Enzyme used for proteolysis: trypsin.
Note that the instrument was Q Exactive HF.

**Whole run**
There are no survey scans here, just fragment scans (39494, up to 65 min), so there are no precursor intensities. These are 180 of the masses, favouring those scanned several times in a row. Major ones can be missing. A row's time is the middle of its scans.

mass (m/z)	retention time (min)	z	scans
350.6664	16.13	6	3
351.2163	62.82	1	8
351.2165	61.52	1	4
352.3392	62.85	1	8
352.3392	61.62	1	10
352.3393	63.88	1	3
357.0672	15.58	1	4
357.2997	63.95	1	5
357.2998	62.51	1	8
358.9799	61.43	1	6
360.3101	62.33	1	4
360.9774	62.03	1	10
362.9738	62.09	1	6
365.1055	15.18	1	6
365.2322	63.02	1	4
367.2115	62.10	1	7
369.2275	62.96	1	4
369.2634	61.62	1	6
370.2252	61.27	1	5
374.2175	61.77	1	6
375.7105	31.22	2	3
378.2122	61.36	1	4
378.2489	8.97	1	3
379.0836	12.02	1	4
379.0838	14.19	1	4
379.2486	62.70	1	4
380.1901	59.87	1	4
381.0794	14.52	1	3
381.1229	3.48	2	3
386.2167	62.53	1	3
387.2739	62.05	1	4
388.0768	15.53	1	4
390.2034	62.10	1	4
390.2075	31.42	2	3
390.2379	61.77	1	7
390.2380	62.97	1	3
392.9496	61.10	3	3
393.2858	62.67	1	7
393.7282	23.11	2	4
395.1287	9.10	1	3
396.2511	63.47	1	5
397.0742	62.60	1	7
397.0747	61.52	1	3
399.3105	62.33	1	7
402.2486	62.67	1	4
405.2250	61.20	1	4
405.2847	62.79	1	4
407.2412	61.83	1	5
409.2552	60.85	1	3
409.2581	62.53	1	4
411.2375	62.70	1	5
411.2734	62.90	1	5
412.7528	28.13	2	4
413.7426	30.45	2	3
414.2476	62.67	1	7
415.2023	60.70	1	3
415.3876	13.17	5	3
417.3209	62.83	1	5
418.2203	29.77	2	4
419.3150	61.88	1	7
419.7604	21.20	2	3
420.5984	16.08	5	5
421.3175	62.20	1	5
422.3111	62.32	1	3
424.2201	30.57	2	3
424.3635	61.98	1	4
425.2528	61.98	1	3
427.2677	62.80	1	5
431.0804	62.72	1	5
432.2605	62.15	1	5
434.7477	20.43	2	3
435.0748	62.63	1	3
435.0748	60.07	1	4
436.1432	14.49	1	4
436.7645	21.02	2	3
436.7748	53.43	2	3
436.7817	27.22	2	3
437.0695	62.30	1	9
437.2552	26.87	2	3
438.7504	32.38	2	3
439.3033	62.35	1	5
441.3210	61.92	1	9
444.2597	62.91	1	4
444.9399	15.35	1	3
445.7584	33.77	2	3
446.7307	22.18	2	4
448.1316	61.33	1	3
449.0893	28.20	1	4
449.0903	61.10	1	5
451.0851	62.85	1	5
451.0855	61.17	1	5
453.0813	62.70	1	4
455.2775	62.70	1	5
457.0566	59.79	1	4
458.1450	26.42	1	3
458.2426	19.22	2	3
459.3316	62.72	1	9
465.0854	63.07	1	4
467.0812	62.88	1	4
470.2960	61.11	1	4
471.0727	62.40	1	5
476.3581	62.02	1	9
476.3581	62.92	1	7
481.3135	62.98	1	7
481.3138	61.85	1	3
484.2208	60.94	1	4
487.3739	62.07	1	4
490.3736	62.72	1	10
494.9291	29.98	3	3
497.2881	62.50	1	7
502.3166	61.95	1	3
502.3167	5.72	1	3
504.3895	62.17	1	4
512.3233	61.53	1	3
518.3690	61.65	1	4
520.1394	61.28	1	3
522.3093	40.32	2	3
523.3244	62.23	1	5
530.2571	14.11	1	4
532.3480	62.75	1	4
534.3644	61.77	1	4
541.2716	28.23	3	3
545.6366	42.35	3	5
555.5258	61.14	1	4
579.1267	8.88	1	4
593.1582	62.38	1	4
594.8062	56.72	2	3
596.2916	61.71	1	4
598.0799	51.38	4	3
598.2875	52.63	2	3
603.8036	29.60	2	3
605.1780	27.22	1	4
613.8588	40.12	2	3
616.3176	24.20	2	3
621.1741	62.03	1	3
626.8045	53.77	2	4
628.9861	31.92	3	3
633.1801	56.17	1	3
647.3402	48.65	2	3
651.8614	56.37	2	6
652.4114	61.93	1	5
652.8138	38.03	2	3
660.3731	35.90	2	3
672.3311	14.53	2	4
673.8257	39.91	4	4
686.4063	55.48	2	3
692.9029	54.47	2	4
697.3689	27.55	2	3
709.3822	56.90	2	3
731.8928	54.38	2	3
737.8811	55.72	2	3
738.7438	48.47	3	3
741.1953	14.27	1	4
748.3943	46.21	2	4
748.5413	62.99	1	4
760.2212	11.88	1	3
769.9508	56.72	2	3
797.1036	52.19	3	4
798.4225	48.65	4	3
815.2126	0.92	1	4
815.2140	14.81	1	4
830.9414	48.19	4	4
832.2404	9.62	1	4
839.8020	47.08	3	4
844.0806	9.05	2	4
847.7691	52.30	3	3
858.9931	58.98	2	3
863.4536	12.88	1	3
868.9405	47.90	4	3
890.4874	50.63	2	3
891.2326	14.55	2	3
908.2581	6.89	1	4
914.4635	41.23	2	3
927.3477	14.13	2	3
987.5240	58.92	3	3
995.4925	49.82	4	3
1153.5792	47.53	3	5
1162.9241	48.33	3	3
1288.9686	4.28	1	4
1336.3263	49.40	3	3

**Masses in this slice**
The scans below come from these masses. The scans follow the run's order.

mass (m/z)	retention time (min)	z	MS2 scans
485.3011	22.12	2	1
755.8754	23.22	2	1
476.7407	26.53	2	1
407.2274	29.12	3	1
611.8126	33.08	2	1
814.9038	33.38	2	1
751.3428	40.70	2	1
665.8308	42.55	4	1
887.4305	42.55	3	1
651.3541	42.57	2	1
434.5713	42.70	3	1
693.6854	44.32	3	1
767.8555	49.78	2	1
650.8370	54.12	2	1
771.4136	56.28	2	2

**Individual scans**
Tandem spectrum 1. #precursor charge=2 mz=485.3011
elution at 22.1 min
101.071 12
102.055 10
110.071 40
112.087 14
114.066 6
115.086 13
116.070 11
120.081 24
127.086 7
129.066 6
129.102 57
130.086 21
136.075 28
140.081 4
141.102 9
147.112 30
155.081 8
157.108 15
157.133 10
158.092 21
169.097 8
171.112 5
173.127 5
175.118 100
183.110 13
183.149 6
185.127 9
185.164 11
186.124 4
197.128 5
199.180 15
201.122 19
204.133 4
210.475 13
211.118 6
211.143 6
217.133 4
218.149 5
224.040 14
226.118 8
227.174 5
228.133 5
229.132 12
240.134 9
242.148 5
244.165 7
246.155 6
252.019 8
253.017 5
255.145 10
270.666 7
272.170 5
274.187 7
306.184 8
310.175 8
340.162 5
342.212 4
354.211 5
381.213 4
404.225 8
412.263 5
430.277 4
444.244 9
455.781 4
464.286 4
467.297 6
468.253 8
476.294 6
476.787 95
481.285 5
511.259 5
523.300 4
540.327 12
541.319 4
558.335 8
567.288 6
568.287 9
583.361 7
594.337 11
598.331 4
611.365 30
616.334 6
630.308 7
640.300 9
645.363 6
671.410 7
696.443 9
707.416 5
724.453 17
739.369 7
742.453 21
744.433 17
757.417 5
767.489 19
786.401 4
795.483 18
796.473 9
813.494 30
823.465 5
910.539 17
Plausible peptides:
1) RAALQALAR | 99%
Annotation:
mz,ion
101.071,immonium Q
112.087,immonium R-NH3
157.108,y1-H2O
158.092,y1-NH3
175.118,y1
211.118,b2-NH3
229.132,y2-NH3
246.155,y2
270.666,b5^2
306.184,b6^2
342.212,y3-NH3
354.211,b7-NH3^2
412.263,b4
430.277,y4
476.294,parent-H2O^2
476.787,parent-NH3^2
523.300,b5-NH3
540.327,b5
541.319,y5-NH3
558.335,y5
594.337,b6-NH3
611.365,b6
671.410,y6
707.416,b7-NH3
724.453,b7
742.453,y7
767.489,a8
795.483,b8
796.473,y8-NH3
813.494,y8

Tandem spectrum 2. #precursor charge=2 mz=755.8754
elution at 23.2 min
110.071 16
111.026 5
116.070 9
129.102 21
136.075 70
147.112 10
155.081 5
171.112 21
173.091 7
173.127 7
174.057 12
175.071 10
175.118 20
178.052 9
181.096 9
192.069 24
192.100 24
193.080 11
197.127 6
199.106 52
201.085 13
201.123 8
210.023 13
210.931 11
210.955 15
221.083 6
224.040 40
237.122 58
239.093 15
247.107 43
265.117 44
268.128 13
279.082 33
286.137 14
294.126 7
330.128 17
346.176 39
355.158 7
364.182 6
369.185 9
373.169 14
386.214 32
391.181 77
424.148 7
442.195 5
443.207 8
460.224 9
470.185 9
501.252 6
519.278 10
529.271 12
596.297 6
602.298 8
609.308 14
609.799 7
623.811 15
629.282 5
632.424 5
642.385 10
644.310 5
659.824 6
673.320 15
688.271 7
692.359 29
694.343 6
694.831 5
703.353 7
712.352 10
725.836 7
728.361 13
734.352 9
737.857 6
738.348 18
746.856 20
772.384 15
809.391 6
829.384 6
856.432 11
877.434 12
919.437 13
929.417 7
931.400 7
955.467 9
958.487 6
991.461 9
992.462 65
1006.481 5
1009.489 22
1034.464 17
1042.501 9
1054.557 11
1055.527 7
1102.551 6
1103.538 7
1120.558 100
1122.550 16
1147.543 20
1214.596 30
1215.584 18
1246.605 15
Plausible peptides:
1) YTVLDREDKPTSS | 99%
Annotation:
mz,ion
136.075,immonium Y
171.112,internal PT-CO
173.127,internal TV-CO
175.071,y2-H2O
181.096,internal PT-H2O
193.080,y2
199.106,internal PT
201.123,internal TV
237.122,a2
247.107,b2-H2O
265.117,b2
268.128,internal PTS-H2O
286.137,internal PTS
294.126,y3
346.176,b3-H2O
364.182,b3
373.169,y4-H2O
391.181,y4
460.224,y8^2
501.252,y5-H2O
519.278,y5
529.271,internal REDK
609.308,b10^2
623.811,y11^2
659.824,b11^2
694.343,b12-H2O^2
694.831,b12-NH3^2
703.353,b12^2
746.856,parent-H2O^2
877.434,b7
919.437,y8
992.462,b8
1034.464,y9
1102.551,b9-H2O
1103.538,b9-NH3
1120.558,b9
1147.543,y10
1246.605,y11

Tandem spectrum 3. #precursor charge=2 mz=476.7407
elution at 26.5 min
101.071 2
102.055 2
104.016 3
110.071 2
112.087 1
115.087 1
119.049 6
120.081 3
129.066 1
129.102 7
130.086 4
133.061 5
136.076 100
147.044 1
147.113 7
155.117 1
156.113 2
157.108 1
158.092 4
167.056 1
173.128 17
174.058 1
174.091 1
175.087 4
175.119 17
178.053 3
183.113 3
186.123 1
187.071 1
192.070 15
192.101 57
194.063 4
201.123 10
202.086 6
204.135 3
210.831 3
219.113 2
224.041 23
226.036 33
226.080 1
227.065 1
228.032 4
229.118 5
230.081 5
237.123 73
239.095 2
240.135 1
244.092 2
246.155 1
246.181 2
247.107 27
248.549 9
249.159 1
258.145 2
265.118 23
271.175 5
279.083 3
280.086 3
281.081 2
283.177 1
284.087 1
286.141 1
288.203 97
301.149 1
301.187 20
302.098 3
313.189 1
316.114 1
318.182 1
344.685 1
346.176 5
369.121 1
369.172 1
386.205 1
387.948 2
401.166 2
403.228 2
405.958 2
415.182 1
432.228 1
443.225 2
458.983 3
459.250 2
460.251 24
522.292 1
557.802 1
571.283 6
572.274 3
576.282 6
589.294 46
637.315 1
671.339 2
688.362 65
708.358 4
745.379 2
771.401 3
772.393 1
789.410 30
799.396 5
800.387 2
Plausible peptides:
1) YTVEGDLR | 99%
Annotation:
mz,ion
102.055,immonium E
112.087,immonium R-NH3
136.076,immonium Y
157.108,y1-H2O
158.092,y1-NH3
173.128,internal TV-CO
175.119,y1
183.113,internal TV-H2O
187.071,internal EG
201.123,internal TV
229.118,internal VE
237.123,a2
247.107,b2-H2O
265.118,b2
271.175,y2-NH3
284.087,internal EGD-H2O
286.141,internal VEG
288.203,y2
302.098,internal EGD
344.685,y6^2
346.176,b3-H2O
386.205,y3-NH3
401.166,internal VEGD
403.228,y3
415.182,internal EGDL
443.225,y4-NH3
460.251,y4
571.283,y5-H2O
589.294,y5
671.339,y6-NH3
688.362,y6
771.401,y7-H2O
789.410,y7

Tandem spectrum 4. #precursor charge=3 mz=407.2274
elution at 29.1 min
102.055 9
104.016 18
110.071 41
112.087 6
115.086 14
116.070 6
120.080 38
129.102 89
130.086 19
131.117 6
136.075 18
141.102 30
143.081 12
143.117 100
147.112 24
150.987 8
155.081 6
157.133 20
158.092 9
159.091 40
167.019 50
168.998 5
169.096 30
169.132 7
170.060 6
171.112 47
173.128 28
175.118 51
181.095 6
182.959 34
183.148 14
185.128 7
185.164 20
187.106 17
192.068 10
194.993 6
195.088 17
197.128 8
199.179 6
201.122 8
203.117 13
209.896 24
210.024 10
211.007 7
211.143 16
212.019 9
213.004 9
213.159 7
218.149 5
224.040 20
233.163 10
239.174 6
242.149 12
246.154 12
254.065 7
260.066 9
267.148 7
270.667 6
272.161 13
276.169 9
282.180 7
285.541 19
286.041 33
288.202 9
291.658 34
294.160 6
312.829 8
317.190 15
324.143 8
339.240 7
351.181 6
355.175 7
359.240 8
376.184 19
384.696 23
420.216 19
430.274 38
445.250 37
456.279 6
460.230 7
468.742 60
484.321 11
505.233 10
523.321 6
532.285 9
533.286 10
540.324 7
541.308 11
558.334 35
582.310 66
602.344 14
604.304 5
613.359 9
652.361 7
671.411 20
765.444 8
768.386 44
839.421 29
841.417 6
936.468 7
Plausible peptides:
1) AVLPAWHQAAR | 99%
Annotation:
mz,ion
110.071,immonium H
112.087,immonium R-NH3
143.117,a2
158.092,y1-NH3
159.091,immonium W
171.112,b2
175.118,y1
246.154,y2
282.180,internal LPA
291.658,y5^2
312.829,y8^3
317.190,y3
355.175,internal PAW
376.184,y6-NH3^2
384.696,y6^2
420.216,y7^2
445.250,y4
460.230,y8-NH3^2
468.742,y8^2
582.310,y5
768.386,y6
839.421,y7
936.468,y8
Likely co-fragmented peptide: LKDVLETFKK (3+), giving y1 147.112, b4 456.279, y4 523.321, y5 652.361, y6 765.444

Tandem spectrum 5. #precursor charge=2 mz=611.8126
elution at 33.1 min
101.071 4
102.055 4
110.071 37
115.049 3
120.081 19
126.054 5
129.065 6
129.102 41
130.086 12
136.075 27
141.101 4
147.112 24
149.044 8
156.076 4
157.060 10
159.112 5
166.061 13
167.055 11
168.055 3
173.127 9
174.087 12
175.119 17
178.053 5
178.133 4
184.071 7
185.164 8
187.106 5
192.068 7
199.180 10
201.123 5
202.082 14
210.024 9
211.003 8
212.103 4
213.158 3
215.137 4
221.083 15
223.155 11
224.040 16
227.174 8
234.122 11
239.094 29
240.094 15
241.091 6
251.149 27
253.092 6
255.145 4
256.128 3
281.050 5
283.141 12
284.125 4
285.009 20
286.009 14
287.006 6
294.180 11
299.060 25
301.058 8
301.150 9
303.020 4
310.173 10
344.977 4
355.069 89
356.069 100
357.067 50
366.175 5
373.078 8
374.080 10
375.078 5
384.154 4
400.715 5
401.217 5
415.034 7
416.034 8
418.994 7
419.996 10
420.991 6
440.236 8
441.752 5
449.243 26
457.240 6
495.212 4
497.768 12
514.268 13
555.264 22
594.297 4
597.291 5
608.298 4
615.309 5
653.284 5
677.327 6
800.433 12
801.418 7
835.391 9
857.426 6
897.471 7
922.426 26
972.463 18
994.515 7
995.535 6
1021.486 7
Plausible peptides:
1) LHDELTGFYK | 90%
Annotation:
mz,ion
102.055,immonium E
110.071,immonium H
120.081,immonium F
129.102,y1-H2O
130.086,y1-NH3
136.075,immonium Y
147.112,y1
223.155,a2
251.149,b2
310.173,y2
366.175,b3
457.240,y3
495.212,b4
514.268,y4
555.264,y9^2
597.291,y5-H2O
608.298,b5
615.309,y5
857.426,y7
972.463,y8

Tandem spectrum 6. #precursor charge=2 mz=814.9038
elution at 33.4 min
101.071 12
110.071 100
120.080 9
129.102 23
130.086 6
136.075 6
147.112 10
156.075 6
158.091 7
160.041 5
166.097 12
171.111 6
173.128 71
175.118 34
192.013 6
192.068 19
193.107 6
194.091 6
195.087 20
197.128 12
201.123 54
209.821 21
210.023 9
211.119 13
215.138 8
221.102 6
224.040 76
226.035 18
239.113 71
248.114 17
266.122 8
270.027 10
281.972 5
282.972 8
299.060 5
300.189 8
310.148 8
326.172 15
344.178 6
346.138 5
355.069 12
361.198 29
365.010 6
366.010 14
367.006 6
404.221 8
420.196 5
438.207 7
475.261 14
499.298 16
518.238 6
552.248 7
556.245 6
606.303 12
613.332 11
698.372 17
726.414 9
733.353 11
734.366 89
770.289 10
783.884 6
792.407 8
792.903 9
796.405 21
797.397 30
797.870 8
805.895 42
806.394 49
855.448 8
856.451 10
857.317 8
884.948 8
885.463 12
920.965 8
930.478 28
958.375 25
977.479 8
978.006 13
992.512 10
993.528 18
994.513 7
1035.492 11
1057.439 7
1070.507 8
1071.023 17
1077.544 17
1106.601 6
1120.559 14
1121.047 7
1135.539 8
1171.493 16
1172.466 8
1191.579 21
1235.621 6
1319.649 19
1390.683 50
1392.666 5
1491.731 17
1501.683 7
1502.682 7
Plausible peptides:
1) HTAQNFNPLMATAGR | 99%
Annotation:
mz,ion
101.071,immonium Q
110.071,immonium H
120.080,immonium F
158.091,y1-NH3
175.118,y1
211.119,a2
221.102,b2-H2O
239.113,b2
310.148,b3
404.221,y4
420.196,b4-H2O
438.207,b4
475.261,y5
552.248,b5
606.303,y6
805.895,parent-H2O^2
806.394,parent-NH3^2
930.478,y9
1077.544,y10
1191.579,y11
1319.649,y12
1390.683,y13
1491.731,y14

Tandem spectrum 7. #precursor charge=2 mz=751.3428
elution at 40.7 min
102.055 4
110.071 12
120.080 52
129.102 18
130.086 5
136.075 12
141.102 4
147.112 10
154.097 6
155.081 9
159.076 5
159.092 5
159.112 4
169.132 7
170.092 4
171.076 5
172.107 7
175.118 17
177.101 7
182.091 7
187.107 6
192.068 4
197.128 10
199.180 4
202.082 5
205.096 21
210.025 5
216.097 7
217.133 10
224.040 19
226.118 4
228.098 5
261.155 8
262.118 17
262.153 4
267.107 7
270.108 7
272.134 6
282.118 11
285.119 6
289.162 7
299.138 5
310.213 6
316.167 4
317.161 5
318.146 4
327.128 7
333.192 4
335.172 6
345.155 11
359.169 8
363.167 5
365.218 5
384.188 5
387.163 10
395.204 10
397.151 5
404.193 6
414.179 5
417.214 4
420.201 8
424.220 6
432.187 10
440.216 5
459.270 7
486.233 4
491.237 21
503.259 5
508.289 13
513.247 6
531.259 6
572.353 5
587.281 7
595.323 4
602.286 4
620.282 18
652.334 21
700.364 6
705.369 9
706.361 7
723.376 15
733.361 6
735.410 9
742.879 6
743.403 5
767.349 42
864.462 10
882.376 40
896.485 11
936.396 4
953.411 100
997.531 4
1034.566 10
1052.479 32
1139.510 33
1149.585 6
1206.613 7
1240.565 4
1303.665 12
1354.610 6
Plausible peptides:
1) FGGTSVADFEAMNR | 99%
Annotation:
mz,ion
102.055,immonium E
120.080,immonium F
159.076,internal GT
159.112,internal SV-CO
175.118,y1
177.101,a2
187.107,internal SV
205.096,b2
216.097,internal GGT
262.118,b3
272.134,y2-NH3
289.162,y2
335.172,a4
345.155,b4-H2O
363.167,b4
420.201,y3
432.187,b5-H2O
491.237,y4
531.259,b6-H2O
602.286,b7-H2O
620.282,y5
767.349,y6
882.376,y7
936.396,y8-NH3
953.411,y8
1052.479,y9
1139.510,y10
1240.565,y11
1354.610,y13
Likely co-fragmented peptide: SGHLLSQPFNSSTPVLYYNK (3+), giving y1 147.112, y2 261.155, b3 282.118, b4 395.204, y3 424.220, b5 508.289, y4 587.281, y5 700.364, b7 723.376, y7 896.485, y8 997.531

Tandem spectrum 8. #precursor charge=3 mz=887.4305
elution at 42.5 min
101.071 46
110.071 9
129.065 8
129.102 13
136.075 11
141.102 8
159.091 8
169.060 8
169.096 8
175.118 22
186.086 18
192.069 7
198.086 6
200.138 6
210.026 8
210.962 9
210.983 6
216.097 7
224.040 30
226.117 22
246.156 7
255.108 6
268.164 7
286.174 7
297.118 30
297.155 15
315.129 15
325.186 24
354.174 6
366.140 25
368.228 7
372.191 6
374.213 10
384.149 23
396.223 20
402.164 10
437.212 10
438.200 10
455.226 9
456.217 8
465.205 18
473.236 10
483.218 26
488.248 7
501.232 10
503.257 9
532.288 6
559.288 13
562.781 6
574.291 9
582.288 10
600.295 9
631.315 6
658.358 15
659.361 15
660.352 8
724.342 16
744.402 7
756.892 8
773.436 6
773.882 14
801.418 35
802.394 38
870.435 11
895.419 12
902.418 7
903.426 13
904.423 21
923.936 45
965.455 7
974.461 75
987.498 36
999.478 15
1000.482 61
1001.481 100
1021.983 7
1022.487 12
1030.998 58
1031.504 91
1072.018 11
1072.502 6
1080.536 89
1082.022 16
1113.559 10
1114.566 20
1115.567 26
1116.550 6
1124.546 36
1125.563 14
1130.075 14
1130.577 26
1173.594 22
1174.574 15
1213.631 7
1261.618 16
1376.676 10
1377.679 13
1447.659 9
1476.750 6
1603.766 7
Plausible peptides:
1) EGQSVVLTGWGVGEHHWGGLAEQAR | 90%
Annotation:
mz,ion
101.071,immonium Q
110.071,immonium H
159.091,immonium W
169.060,b2-H2O
175.118,y1
186.086,internal GQ
198.086,internal QS-H2O
216.097,internal QS
246.156,y2
268.164,internal SVV-H2O
286.174,internal SVV
297.118,b3-H2O
315.129,b3
374.213,y3
384.149,b4-H2O
402.164,b4
473.236,a5
483.218,b5-H2O
501.232,b5
503.257,y4
562.781,y10^2
574.291,y5
582.288,b6-H2O
600.295,b6
631.315,y11^2
724.342,y13^2
744.402,y7
773.882,y14^2
801.418,y8
802.394,y15^2
895.419,y16^2
923.936,y17^2
965.455,y18-H2O^2
974.461,y18^2
987.498,y9
1021.983,y19-H2O^2
1022.487,y19-NH3^2
1030.998,y19^2
1031.504,y19^2 iso1
1072.018,y20-NH3^2
1080.536,y20^2
1114.566,b11
1115.567,b11 iso1
1124.546,y10
1130.075,y21^2
1130.577,y21^2 iso1
1173.594,y22^2
1213.631,b12
1261.618,y11
1447.659,y13
1603.766,y15

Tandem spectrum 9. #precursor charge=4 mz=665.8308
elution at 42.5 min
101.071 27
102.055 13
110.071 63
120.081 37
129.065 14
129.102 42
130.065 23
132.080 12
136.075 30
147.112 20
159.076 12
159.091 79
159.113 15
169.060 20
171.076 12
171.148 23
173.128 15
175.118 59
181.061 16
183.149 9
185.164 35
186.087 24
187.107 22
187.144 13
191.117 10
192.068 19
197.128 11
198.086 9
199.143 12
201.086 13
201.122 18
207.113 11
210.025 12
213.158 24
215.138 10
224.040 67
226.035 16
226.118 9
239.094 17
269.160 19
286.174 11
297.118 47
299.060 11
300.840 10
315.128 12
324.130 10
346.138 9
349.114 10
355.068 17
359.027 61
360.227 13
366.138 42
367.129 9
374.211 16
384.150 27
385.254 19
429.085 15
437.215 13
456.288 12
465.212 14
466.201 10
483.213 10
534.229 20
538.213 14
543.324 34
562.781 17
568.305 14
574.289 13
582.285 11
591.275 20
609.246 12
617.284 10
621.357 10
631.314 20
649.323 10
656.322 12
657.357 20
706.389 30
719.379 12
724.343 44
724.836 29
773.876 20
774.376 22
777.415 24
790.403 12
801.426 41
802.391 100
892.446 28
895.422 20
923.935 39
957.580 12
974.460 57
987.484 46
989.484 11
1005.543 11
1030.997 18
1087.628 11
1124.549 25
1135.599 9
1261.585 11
Same neutral mass as scan 8, in a different charge state and at about the same time. Shared peaks include that scan's y11^2, y13^2, y14^2, y15^2, y16^2, y17^2, y18^2 and y19^2.
Plausible peptides:
1) EGQSVVLTGWGVGEHHWGGLAEQAR | 99%
Annotation:
mz,ion
101.071,immonium Q
102.055,a1
110.071,immonium H
159.076,a2
159.091,immonium W
169.060,b2-H2O
175.118,y1
286.174,internal SVV
297.118,b3-H2O
315.128,b3
324.130,internal GEH
374.211,y3
384.150,b4-H2O
483.213,b5-H2O
562.781,y10^2
574.289,y5
582.285,b6-H2O
631.314,y11^2
724.343,y13^2
773.876,y14^2
774.376,y14^2 iso1
801.426,y8
802.391,y15^2
895.422,y16^2
923.935,y17^2
974.460,y18^2
987.484,y9
1030.997,y19^2
1124.549,y10

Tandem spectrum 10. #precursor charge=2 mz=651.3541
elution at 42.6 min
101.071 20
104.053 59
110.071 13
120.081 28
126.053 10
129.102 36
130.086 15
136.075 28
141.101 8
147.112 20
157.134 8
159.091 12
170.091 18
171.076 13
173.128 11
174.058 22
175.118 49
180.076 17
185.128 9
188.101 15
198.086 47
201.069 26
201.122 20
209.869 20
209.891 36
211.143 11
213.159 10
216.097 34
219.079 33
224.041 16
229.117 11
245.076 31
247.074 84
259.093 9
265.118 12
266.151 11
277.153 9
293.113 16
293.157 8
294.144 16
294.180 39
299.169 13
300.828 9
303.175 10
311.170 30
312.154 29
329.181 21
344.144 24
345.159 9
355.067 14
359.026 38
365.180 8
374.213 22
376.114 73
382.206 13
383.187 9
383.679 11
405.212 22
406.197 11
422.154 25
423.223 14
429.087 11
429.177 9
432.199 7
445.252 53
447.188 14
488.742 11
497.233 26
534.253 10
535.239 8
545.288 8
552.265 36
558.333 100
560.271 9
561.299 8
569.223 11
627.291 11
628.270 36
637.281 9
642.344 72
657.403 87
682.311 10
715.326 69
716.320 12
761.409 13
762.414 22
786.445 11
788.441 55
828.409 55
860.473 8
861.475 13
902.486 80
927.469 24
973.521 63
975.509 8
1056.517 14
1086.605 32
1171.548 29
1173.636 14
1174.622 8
Plausible peptides:
1) QSLANMVLAAQR | 99%
Annotation:
mz,ion
101.071,a1
104.053,immonium M
157.134,internal LA-CO
173.128,internal SL-CO
175.118,y1
185.128,internal LA
188.101,a2
198.086,b2-H2O
201.122,internal SL
213.159,internal VL
216.097,b2
299.169,internal LAN
303.175,y2
311.170,b3-H2O
312.154,b3-NH3
329.181,b3
345.159,internal NMV
374.213,y3
382.206,b4-H2O
383.187,b4-NH3
445.252,y4
497.233,b5-NH3
558.333,y5
627.291,b6-H2O
628.270,b6-NH3
642.344,parent-H2O^2
657.403,y6
788.441,y7
902.486,y8
973.521,y9
1086.605,y10
1173.636,y11
Likely co-fragmented peptide: MDEVIYEEFK (2+), giving y1 147.112, b2 247.074, y2 294.180, b3 376.114, y3 423.223, y4 552.265, y5 715.326, y6 828.409, y8 1056.517, y9 1171.548

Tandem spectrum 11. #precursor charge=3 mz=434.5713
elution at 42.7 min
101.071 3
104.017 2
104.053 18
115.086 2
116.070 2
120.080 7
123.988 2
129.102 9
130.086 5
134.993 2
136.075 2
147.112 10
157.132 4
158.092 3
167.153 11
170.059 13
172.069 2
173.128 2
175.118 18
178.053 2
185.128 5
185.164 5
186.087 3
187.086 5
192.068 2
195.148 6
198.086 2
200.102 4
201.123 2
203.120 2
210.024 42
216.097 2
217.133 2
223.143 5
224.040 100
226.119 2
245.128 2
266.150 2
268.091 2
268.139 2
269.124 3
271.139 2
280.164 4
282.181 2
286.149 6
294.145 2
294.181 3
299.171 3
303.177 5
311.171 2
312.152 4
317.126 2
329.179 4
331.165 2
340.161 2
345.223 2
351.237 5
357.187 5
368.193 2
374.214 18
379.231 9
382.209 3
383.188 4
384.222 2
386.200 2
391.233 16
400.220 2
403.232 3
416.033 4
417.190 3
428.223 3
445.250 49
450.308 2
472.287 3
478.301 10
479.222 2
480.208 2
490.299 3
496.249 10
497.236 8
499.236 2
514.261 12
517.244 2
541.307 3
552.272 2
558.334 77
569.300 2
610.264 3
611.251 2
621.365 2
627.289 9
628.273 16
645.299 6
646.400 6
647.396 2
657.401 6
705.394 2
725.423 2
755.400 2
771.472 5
Same neutral mass as scan 10, at another charge and at about the same time. Recurring here: scan 10's b2, b3, y1, y2, y3, y4, y5 and y6.
Plausible peptides:
1) QSLANMVLAAQR | 99%
Annotation:
mz,ion
101.071,a1
104.053,immonium M
157.132,internal LA-CO
158.092,y1-NH3
173.128,internal SL-CO
175.118,y1
185.128,internal LA
186.087,internal AN
198.086,b2-H2O
200.102,internal AQ
201.123,internal SL
216.097,b2
271.139,internal AAQ
286.149,y2-NH3
299.171,internal LAN
303.177,y2
311.171,b3-H2O
312.152,b3-NH3
317.126,internal ANM
329.179,b3
357.187,y3-NH3
374.214,y3
382.209,b4-H2O
383.188,b4-NH3
384.222,internal LAAQ
386.200,internal SLAN
400.220,b4
428.223,y4-NH3
445.250,y4
496.249,b5-H2O
497.236,b5-NH3
514.261,b5
541.307,y5-NH3
558.334,y5
627.289,b6-H2O
628.273,b6-NH3
645.299,b6
657.401,y6

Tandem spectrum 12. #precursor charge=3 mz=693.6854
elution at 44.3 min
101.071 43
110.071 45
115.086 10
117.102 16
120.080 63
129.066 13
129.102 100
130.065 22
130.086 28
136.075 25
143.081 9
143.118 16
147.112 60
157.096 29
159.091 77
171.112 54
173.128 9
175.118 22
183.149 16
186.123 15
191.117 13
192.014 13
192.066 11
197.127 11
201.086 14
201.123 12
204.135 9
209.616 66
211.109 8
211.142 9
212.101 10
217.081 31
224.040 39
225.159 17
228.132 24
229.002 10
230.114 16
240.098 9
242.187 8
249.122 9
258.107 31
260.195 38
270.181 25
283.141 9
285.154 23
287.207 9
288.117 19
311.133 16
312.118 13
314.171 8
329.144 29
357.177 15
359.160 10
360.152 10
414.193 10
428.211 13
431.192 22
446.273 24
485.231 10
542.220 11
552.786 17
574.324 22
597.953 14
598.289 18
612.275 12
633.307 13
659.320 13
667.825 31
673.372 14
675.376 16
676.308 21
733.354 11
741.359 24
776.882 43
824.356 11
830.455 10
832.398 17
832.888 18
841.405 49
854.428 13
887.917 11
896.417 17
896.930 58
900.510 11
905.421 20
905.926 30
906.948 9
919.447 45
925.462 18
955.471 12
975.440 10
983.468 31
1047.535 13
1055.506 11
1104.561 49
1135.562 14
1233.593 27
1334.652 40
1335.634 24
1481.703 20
Plausible peptides:
1) LGVQEAFTEGKDETQWLK | 99%
Annotation:
mz,ion
101.071,immonium Q
120.080,immonium F
129.102,y1-H2O
130.086,y1-NH3
143.118,a2
147.112,y1
157.096,internal GV
159.091,immonium W
171.112,b2
186.123,internal GK
201.086,internal EA
212.101,internal TQ-H2O
228.132,internal VQ
230.114,internal TQ
240.098,internal QE-H2O
242.187,a3
249.122,internal FT
258.107,internal QE
260.195,y2
270.181,b3
285.154,internal GVQ
288.117,internal TEG
311.133,internal QEA-H2O
329.144,internal QEA
357.177,internal VQE
414.193,internal GVQE
428.211,internal VQEA
446.273,y3
552.786,y9^2
574.324,y4
659.320,y11-NH3^2
667.825,y11^2
675.376,y5
741.359,y12^2
776.882,y13^2
832.398,y14-H2O^2
832.888,y14-NH3^2
841.405,y14^2
896.417,y15-H2O^2
896.930,y15-NH3^2
905.421,y15^2
905.926,y15^2 iso1
919.447,y7
983.468,y17^2
1047.535,y8
1104.561,y9
1233.593,y10
1334.652,y11
1481.703,y12

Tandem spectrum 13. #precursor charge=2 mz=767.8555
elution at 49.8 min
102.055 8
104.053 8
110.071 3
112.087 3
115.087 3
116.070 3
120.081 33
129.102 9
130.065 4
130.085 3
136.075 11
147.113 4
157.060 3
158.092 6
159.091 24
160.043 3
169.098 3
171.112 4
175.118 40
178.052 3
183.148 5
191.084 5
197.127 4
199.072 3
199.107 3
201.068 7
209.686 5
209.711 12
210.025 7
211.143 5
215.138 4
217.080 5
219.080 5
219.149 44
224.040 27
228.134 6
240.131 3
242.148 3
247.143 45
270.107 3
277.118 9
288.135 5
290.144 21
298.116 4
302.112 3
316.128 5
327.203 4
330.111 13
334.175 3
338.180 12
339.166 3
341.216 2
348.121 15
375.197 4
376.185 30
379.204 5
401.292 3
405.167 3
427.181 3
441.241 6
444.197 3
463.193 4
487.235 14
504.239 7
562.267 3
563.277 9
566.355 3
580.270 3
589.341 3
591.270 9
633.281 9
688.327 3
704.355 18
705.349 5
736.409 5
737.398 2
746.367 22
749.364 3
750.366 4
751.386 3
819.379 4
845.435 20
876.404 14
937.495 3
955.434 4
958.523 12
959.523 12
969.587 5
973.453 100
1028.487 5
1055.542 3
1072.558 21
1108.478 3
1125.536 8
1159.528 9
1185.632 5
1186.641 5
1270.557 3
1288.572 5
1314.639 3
Plausible peptides:
1) VFEWPGDLSVDDR | 90%
Annotation:
mz,ion
102.055,immonium E
112.087,immonium R-NH3
120.081,immonium F
158.092,y1-NH3
159.091,immonium W
175.118,y1
219.149,a2
247.143,b2
270.107,internal PGD
277.118,internal FE
288.135,internal EW-CO
290.144,y2
298.116,internal EW-H2O
316.128,internal EW
376.185,b3
405.167,y3
463.193,internal FEW
487.235,y9^2
504.239,y4
562.267,b4
580.270,y10^2
591.270,y5
704.355,y6
819.379,y7
876.404,y8
955.434,y9-H2O
973.453,y9
1159.528,y10
1270.557,y11-H2O
1288.572,y11

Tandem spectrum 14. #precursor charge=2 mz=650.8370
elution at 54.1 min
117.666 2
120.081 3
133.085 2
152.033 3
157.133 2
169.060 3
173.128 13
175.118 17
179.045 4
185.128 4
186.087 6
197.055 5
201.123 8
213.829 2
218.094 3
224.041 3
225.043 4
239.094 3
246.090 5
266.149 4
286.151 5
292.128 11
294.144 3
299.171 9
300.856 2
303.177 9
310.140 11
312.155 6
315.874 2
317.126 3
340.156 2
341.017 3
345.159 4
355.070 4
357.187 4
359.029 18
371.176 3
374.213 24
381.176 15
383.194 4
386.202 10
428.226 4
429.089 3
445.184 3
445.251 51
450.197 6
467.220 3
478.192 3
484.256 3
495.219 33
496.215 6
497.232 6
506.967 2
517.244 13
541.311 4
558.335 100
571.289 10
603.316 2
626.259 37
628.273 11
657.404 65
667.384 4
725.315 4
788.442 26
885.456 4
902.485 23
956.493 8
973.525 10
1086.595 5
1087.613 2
Compared with scan 11, the neutral mass is about 1.03 Da lighter. Shared peaks include scan 11's y1, y2, y3, y4, y5 and y6.
Plausible peptides:
1) [-17.0265]-QSLANM[+15.9949]VLAAQR | 99%
Annotation:
mz,ion
157.133,internal LA-CO
173.128,internal SL-CO
175.118,y1
185.128,internal LA
186.087,internal AN
201.123,internal SL
286.151,y2-NH3
294.144,b3-H2O
299.171,internal LAN
303.177,y2
312.155,b3
357.187,y3-NH3
374.213,y3
383.194,b4
386.202,internal SLAN
428.226,y4-NH3
445.251,y4
497.232,b5
541.311,y5-NH3
558.335,y5
626.259,b6-H2O
657.404,y6

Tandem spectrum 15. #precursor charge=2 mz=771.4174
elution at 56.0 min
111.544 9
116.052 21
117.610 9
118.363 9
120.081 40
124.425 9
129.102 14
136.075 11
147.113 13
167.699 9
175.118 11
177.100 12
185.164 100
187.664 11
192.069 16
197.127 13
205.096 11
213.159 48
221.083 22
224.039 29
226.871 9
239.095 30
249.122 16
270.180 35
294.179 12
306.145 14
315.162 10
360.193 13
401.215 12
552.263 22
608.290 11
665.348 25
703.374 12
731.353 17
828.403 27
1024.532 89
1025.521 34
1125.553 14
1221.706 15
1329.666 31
Plausible peptides:
1) VLGFTPVYLEEFK | 99%
Annotation:
mz,ion
120.081,immonium F
129.102,y1-H2O
136.075,immonium Y
147.113,y1
177.100,internal GF-CO
185.164,a2
197.127,internal PV
205.096,internal GF
213.159,b2
249.122,internal FT
270.180,b3
294.179,y2
306.145,internal GFT
360.193,internal PVY
552.263,y4
665.348,y5
731.353,internal PVYLEE
828.403,y6
1024.532,y8
1329.666,y11

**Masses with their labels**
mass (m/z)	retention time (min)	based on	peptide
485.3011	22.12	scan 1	RAALQALAR
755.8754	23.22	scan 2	YTVLDREDKPTSS
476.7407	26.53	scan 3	YTVEGDLR
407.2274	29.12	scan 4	AVLPAWHQAAR
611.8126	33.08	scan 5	LHDELTGFYK
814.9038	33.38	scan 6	HTAQNFNPLMATAGR
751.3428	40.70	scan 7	FGGTSVADFEAMNR
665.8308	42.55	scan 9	EGQSVVLTGWGVGEHHWGGLAEQAR
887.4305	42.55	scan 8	EGQSVVLTGWGVGEHHWGGLAEQAR
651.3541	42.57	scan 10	QSLANMVLAAQR
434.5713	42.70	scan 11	QSLANMVLAAQR
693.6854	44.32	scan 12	LGVQEAFTEGKDETQWLK
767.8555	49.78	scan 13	VFEWPGDLSVDDR
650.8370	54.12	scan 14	[-17.0265]-QSLANM[+15.9949]VLAAQR
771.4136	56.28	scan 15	VLGFTPVYLEEFK